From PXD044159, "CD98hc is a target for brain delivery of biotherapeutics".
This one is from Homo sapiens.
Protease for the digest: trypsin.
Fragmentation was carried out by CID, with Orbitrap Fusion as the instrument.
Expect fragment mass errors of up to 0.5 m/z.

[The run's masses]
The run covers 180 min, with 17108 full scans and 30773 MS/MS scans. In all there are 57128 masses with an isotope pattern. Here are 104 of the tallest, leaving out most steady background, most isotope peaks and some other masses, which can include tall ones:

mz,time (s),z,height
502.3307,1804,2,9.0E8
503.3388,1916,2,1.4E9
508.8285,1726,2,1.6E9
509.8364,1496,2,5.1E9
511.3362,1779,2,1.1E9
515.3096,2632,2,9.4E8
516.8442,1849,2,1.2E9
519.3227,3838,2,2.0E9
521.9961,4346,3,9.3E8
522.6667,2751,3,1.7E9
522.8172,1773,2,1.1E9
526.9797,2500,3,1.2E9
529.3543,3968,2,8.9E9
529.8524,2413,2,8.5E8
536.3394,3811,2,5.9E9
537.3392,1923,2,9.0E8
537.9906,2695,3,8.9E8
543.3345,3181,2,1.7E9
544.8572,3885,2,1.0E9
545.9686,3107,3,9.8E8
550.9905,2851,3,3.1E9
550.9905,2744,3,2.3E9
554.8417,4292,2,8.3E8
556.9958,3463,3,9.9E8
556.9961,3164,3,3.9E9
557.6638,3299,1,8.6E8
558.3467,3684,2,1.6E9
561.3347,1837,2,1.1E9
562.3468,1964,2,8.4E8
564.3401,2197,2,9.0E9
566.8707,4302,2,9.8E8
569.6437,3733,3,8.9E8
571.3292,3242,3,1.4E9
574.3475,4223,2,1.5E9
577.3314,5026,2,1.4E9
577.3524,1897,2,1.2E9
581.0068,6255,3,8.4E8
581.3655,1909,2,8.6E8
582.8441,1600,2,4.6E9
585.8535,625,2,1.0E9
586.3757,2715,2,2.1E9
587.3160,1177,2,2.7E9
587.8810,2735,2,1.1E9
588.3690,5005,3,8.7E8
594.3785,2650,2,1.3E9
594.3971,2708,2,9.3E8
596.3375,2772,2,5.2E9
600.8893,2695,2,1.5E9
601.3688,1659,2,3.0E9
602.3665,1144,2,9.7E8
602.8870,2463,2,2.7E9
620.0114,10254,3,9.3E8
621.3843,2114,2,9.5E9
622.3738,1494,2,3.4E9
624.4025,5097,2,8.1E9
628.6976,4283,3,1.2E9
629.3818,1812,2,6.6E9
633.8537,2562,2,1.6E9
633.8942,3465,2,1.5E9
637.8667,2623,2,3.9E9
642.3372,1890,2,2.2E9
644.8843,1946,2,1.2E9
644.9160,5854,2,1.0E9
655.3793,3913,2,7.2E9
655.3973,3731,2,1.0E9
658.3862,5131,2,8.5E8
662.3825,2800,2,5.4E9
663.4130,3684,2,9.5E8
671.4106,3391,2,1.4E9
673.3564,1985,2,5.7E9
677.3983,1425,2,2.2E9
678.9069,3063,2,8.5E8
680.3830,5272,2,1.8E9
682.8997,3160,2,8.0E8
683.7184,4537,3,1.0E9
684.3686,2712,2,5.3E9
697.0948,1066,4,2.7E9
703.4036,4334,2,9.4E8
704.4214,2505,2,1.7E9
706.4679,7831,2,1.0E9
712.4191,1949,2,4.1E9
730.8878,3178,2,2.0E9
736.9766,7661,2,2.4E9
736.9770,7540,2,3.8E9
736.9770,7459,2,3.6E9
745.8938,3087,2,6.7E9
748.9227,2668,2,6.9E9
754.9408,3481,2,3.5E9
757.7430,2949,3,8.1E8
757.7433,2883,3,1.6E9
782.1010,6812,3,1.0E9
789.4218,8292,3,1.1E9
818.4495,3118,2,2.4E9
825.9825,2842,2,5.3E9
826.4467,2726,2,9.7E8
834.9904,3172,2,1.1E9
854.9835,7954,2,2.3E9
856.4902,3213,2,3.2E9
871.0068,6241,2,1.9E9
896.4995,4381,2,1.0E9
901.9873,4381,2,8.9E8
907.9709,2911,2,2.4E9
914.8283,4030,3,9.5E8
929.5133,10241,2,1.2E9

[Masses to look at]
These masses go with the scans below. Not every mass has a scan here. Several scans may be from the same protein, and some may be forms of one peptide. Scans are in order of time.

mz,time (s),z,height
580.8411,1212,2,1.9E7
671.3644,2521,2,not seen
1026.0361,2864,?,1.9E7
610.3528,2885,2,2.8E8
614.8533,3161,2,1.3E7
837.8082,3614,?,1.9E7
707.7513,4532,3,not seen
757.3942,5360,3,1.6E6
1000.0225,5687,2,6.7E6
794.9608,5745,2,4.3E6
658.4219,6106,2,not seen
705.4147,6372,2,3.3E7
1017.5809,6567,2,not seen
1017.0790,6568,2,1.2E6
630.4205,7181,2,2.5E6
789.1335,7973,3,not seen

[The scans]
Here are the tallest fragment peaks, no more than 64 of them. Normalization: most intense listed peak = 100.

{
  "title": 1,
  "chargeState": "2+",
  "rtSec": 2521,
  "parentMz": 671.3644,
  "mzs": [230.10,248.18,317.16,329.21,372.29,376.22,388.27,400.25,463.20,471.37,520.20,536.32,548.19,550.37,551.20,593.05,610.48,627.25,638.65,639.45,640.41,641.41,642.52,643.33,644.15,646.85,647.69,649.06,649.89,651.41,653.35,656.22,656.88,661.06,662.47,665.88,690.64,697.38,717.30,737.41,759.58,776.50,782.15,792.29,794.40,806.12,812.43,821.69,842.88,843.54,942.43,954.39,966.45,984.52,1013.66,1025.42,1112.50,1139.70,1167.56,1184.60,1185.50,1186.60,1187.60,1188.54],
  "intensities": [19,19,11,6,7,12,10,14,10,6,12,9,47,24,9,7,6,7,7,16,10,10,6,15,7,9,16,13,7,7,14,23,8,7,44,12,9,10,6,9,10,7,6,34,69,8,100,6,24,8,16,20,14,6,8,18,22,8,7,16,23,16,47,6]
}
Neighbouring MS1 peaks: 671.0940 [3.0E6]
Peptide: (tmt)-SAC(cam)PFSSK(tmt) [near certain]
Matched peaks:
794.40: y5
548.19: b3
662.47: precursor-H2O²⁺
792.29: b5
550.37: y3
954.39: y6
1025.42: y7
966.45: b7
520.20: a3
376.22: y1
317.16: b1
388.27: b2
463.20: y2
697.38: y4
551.20: y3 iso1
776.50: y5-H2O
627.25: b4-H2O

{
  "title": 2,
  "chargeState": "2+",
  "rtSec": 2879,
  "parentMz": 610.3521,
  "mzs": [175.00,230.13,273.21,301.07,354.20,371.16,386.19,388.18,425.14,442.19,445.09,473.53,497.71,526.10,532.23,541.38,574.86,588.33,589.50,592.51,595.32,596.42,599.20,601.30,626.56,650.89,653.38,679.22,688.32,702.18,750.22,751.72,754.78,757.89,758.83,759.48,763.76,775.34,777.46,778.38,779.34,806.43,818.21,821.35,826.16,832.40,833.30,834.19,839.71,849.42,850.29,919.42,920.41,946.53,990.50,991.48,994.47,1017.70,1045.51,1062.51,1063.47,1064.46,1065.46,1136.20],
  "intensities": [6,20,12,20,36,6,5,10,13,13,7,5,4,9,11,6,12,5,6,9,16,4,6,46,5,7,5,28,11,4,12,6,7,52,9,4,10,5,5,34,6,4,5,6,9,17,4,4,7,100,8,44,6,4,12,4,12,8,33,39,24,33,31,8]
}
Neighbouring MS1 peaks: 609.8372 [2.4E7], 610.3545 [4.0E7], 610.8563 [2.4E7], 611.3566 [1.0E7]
Peptide: (tmt)-ASGSFVAPVR [near certain]
Matched peaks:
849.42: b7
601.30: precursor-H2O²⁺
919.42: y9
778.38: b6
1045.51: b9
679.22: b5
301.07: b1
832.40: y8
425.14: y4-NH3
442.19: y4
273.21: a1
532.23: b4
688.32: y6
388.18: b2
850.29: b7 iso1
445.09: b3
371.16: y3
541.38: y5
175.00: y1
920.41: y9 iso1
779.34: b6 iso1
775.34: y7
946.53: b8
833.30: y8 iso1

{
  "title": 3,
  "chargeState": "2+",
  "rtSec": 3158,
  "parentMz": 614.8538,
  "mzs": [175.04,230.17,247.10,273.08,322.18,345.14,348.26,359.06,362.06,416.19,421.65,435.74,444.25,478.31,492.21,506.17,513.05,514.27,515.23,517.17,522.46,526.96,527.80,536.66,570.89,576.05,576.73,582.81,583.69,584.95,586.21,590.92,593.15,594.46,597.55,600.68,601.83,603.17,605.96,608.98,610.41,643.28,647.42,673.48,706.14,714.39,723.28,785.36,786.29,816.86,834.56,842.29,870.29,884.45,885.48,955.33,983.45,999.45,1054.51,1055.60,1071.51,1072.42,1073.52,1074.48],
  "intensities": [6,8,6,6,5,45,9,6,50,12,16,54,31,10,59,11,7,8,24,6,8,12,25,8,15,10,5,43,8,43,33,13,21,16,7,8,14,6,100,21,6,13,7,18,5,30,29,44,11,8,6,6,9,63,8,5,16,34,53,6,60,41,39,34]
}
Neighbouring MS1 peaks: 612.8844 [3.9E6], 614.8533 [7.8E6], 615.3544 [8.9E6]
Peptide: (tmt)-DVAAHFLAR [near certain]
Matched peaks:
605.96: precursor-H2O²⁺
884.45: y8
492.21: b7²⁺
435.74: b6²⁺
1054.51: b8
345.14: b1
785.36: y7
586.21: b4
444.25: b2
714.39: y6
723.28: b5
527.80: b8²⁺
515.23: b3
983.45: b7
643.28: y5
416.19: a2
786.29: y7 iso1
506.17: y4
870.29: b6
885.48: y8 iso1
175.04: y1
1055.60: b8 iso1
359.06: y3
322.18: y5²⁺

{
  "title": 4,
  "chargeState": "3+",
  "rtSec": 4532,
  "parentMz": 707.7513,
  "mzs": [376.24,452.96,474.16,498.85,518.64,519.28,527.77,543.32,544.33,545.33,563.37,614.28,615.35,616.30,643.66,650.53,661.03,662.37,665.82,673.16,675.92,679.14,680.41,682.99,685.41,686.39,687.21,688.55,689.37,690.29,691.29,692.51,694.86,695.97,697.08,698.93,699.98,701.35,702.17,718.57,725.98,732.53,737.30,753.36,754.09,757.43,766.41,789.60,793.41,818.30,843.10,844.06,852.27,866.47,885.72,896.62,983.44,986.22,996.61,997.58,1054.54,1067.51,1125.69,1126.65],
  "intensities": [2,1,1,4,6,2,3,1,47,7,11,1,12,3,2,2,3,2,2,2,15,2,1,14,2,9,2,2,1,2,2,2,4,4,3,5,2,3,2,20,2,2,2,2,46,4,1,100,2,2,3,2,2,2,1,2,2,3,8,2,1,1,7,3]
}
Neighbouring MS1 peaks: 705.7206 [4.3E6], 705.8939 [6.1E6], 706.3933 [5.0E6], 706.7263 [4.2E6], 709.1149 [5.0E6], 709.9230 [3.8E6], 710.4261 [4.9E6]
Peptide: (tmt)-AAPVAAATTAAPAAAAAPAK(tmt) [very likely]
Matched peaks:
789.60: b17²⁺
544.33: y3
754.09: b16²⁺
718.57: b15²⁺
682.99: b14²⁺
615.35: y4
563.37: b11²⁺
686.39: y5
996.61: y9
545.33: y3 iso1
1125.69: b11
757.43: y6
498.85: y9²⁺
1126.65: b11 iso1
527.77: b10²⁺
616.30: y4 iso1
997.58: y9 iso1
687.21: y5 iso1

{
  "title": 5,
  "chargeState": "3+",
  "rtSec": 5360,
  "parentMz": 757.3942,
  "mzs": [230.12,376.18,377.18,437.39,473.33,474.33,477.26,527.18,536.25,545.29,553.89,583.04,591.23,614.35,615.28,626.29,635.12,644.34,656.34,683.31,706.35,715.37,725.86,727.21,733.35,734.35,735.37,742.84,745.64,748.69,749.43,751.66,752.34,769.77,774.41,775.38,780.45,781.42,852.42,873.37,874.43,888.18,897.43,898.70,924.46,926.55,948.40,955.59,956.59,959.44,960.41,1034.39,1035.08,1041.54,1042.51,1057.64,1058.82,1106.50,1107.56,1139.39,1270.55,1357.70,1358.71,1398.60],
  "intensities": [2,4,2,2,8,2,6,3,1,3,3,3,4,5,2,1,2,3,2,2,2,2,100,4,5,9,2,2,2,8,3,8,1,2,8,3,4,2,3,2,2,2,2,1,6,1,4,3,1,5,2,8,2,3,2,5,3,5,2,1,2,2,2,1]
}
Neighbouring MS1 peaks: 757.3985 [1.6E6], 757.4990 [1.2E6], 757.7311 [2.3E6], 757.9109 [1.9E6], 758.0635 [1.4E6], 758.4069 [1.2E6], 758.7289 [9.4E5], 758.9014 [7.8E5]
Peptide: (tmt)-MLASTPEFYQVC(cam)HTK(tmt) [near certain]
Matched peaks:
751.66: precursor-H2O³⁺
774.41: y4
477.26: y2
614.35: y3
1106.50: b8
733.35: b5
959.44: b7
376.18: y1
948.40: b14²⁺
527.18: b3-H2O
775.38: y4 iso1
553.89: b8²⁺
955.59: y14²⁺
545.29: b3
583.04: y7²⁺
897.43: b13²⁺
1107.56: b8 iso1
873.37: y5
960.41: b7 iso1
615.28: y3 iso1

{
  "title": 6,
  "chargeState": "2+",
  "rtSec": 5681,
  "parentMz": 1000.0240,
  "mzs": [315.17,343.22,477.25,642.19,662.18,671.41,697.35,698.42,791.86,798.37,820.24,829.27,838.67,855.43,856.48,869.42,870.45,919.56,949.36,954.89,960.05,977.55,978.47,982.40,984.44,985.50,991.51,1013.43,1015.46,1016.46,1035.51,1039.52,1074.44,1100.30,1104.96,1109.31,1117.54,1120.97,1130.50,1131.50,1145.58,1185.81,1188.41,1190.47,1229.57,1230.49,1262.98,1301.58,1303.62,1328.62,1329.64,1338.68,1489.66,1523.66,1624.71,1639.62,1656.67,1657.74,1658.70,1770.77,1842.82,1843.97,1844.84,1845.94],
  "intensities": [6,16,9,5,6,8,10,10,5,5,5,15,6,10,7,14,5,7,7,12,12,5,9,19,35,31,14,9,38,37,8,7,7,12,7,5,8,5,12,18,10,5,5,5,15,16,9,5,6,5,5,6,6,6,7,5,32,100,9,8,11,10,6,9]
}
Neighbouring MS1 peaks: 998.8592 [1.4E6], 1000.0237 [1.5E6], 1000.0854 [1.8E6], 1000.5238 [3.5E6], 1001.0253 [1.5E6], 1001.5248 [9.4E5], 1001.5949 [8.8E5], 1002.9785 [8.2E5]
Peptide: (tmt)-LPAC(cam)VVDC(cam)GTGYTK(tmt) [near certain]
Matched peaks:
1015.46: y7
984.44: b7
1656.67: y13
343.22: b1
1229.57: y9
829.27: y13²⁺
869.42: b6
1130.50: y8
697.35: y4
855.43: y6
477.25: y2
671.41: b4
315.17: a1
1639.62: y13-NH3
870.45: b6 iso1
798.37: y5
1328.62: y10

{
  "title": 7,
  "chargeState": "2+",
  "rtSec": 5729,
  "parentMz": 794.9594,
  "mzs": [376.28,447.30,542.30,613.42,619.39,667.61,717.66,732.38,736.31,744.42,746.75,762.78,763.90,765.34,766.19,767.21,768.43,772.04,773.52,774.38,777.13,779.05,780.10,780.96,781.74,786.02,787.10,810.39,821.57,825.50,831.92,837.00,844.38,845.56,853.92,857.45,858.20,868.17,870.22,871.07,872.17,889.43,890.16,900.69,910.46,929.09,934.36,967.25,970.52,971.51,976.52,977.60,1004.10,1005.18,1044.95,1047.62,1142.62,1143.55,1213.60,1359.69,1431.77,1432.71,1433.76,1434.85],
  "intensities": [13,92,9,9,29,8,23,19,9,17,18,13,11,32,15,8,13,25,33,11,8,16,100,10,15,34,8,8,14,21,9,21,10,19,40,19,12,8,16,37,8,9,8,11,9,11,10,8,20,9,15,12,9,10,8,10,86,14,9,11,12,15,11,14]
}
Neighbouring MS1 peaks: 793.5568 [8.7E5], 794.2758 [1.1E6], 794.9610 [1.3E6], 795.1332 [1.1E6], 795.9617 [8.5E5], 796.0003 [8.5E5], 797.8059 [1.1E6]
Peptide: (tmt)-PNTAMLLGDAK(tmt) [near certain]
Matched peaks:
447.30: y2
1142.62: b9
786.02: precursor-H2O²⁺
619.39: y4
970.52: b7
732.38: y5
845.56: y6
857.45: b6
744.42: b5
976.52: y7
1143.55: b9 iso1
376.28: y1
1047.62: y8
613.42: b4
971.51: b7 iso1
1213.60: b10
542.30: b3

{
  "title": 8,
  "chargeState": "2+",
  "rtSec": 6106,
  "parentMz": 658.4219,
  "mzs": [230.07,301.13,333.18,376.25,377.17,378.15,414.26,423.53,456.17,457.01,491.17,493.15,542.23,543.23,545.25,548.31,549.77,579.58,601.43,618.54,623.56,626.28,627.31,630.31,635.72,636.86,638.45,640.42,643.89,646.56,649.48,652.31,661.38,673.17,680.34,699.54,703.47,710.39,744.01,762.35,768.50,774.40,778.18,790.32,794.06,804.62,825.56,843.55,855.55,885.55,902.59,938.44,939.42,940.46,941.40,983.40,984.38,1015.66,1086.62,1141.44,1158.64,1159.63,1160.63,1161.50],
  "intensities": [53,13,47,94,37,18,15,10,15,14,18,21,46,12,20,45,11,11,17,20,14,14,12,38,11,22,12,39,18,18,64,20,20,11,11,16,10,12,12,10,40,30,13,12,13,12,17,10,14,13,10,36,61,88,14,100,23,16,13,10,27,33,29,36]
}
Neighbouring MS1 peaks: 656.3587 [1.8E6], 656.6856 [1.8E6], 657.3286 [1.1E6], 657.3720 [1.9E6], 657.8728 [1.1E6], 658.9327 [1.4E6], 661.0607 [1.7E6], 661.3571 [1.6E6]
Peptide: (tmt)-ALQLLGDK(tmt) [near certain]
Matched peaks:
376.25: y1
940.46: b7
649.48: precursor-H2O²⁺
542.23: b3
548.31: y3
768.50: b5
774.40: y5
661.38: y4
491.17: y2
825.56: b6
1015.66: y7
414.26: b2
941.40: b7 iso1
301.13: b1
885.55: y6-NH3
638.45: b4-NH3
543.23: b3 iso1
902.59: y6

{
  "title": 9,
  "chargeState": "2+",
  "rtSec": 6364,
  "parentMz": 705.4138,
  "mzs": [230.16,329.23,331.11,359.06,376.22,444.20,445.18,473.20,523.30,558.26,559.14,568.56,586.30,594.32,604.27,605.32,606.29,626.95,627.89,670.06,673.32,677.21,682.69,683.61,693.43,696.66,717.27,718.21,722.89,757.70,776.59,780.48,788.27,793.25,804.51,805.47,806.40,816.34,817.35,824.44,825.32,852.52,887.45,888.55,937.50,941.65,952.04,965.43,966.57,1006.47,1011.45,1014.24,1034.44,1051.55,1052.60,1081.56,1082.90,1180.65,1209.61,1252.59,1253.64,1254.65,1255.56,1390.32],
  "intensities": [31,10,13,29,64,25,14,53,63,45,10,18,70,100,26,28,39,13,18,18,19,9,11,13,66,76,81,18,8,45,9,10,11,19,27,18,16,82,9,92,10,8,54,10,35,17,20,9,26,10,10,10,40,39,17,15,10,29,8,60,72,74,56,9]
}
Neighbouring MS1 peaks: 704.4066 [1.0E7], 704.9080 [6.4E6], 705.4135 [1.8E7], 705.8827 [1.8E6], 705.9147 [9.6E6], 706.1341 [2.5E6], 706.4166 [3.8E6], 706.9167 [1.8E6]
Peptide: (tmt)-ENIMVAFK(tmt) [near certain]
Matched peaks:
594.32: y3
824.44: y5
816.34: b5
717.27: b4
696.66: precursor-H2O²⁺
586.30: b3
693.43: y4
376.22: y1
523.30: y2
887.45: b6
473.20: b2
558.26: a3
1034.44: b7
1051.55: y7
937.50: y6
359.06: b1
718.21: b4 iso1
1052.60: y7 iso1
331.11: a1
888.55: b6 iso1
825.32: y5 iso1
1006.47: a7
817.35: b5 iso1

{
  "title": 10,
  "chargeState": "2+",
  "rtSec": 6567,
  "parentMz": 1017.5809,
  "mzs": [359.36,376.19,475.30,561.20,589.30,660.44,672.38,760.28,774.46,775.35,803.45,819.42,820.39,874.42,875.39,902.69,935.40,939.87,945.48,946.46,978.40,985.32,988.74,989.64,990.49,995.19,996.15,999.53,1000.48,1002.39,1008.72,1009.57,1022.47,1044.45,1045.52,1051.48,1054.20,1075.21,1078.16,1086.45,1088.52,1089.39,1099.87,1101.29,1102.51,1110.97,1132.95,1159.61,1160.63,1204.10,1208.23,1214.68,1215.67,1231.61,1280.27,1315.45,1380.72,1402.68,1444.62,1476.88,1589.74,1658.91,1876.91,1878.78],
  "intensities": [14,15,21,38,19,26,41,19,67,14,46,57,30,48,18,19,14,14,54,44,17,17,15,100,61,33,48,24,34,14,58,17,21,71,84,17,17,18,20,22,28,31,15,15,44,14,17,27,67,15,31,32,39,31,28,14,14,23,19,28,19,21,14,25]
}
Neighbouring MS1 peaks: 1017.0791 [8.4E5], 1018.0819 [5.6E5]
Peptide: (tmt)-QSLNMAAVGITENVK(tmt) with an M+1 precursor [near certain]
Matched peaks:
989.64: y7
1044.45: b8
990.49: y7 iso1
819.42: y5
945.48: b7
874.42: b6
803.45: b5
672.38: b4
1214.68: b10
820.39: y5 iso1
1088.52: y8
1159.61: y9
475.30: y2
1658.91: y14-NH3
589.30: y3
1444.62: b12
875.39: b6 iso1
376.19: y1

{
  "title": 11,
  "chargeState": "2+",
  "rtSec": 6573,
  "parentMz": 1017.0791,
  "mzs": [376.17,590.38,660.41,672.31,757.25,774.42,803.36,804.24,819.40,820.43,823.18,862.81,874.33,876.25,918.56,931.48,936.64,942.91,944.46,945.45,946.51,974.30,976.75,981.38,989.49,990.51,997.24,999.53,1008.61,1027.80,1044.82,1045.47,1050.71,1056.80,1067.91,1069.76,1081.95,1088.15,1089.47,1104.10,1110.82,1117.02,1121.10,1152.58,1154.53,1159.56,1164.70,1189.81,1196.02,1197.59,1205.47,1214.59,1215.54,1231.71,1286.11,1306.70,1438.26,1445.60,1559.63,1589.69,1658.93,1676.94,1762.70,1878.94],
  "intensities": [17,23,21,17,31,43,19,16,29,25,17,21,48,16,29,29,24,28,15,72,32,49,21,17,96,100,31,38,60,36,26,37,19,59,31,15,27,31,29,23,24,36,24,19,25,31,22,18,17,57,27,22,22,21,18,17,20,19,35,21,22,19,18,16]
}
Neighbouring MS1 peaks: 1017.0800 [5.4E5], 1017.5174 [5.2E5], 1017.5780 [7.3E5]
Peptide: (tmt)-QSLNMAAVGITENVK(tmt) [near certain]
Matched peaks:
989.49: y7
945.45: b7
1197.59: b10-NH3
874.33: b6
946.51: b7 iso1
1159.56: y9
819.40: y5
1214.59: b10
803.36: b5
376.17: y1
672.31: b4

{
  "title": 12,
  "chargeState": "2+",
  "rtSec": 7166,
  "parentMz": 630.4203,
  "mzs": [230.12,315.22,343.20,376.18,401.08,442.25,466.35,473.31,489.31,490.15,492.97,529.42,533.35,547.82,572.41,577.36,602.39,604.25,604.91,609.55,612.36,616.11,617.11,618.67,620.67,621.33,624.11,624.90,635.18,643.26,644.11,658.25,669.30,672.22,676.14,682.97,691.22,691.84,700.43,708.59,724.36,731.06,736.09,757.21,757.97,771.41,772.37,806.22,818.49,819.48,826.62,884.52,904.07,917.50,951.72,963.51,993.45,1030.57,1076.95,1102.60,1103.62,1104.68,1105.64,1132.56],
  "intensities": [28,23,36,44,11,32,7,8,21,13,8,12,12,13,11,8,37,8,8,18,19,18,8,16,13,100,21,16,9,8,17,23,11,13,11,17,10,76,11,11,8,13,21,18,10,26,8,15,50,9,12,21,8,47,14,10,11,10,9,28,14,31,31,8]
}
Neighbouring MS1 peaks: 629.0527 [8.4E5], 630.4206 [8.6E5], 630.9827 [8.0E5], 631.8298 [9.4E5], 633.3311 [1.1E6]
Peptide: (tmt)-LVSEILK(tmt) [near certain]
Matched peaks:
621.33: precursor-H2O²⁺
818.49: y5
917.50: y6
376.18: y1
602.39: y3
343.20: b1
442.25: b2
771.41: b5
315.22: a1
658.25: b4
489.31: y2
884.52: b6
529.42: b3
819.48: y5 iso1
772.37: b5 iso1

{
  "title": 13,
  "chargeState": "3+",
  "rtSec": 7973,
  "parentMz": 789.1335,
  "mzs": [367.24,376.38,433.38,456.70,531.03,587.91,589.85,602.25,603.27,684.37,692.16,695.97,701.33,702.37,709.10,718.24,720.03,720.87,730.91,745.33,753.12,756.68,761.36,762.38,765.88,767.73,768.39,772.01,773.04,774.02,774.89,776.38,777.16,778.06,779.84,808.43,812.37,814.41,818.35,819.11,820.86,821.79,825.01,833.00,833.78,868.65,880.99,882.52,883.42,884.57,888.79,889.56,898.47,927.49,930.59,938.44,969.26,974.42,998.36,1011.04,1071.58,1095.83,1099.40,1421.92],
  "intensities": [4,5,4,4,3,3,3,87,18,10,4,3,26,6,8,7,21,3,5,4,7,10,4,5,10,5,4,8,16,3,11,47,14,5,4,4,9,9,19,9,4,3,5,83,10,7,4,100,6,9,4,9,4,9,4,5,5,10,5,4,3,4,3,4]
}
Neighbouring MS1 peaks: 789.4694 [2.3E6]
Peptide: (tmt)-VLSYPAHEQIALLVPEK(tmt) [near certain]
Matched peaks:
882.52: b14²⁺
602.25: y3
833.00: b13²⁺
776.38: b12²⁺
701.33: y4
720.03: b11²⁺
603.27: y3 iso1
684.37: b10²⁺ or y4-NH3
814.41: y5
927.49: y6
702.37: y4 iso1
376.38: y1

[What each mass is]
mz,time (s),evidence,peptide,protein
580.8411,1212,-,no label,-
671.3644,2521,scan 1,(tmt)-SAC(cam)PFSSK(tmt),ADNP
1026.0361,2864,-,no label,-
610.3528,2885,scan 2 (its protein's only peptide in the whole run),(tmt)-ASGSFVAPVR,CBLN3 (rests on one peptide)
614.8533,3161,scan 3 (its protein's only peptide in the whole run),(tmt)-DVAAHFLAR,ADCY6 (or a close relative) (rests on one peptide)
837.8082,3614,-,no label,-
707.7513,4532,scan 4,(tmt)-AAPVAAATTAAPAAAAAPAK(tmt),RPLP0
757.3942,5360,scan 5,(tmt)-MLASTPEFYQVC(cam)HTK(tmt),ACTR3
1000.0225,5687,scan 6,(tmt)-LPAC(cam)VVDC(cam)GTGYTK(tmt),ACTR3
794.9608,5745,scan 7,(tmt)-PNTAMLLGDAK(tmt),NNT
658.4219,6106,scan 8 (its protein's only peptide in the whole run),(tmt)-ALQLLGDK(tmt),SNX21 (rests on one peptide)
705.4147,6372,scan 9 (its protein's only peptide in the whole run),(tmt)-ENIMVAFK(tmt),AQP4 (rests on one peptide)
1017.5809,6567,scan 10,(tmt)-QSLNMAAVGITENVK(tmt) with an M+1 precursor,MCF2L
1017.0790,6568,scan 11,(tmt)-QSLNMAAVGITENVK(tmt),MCF2L
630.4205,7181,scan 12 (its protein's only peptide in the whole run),(tmt)-LVSEILK(tmt),CEBPZ (rests on one peptide)
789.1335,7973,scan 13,(tmt)-VLSYPAHEQIALLVPEK(tmt),ERAP2

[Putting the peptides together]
- Scans 5 and 6: 2 peptides of Actin-related protein 3 (ACTR3, P61158). These scans cover residues 5-18 and 383-397 of its 418 residues.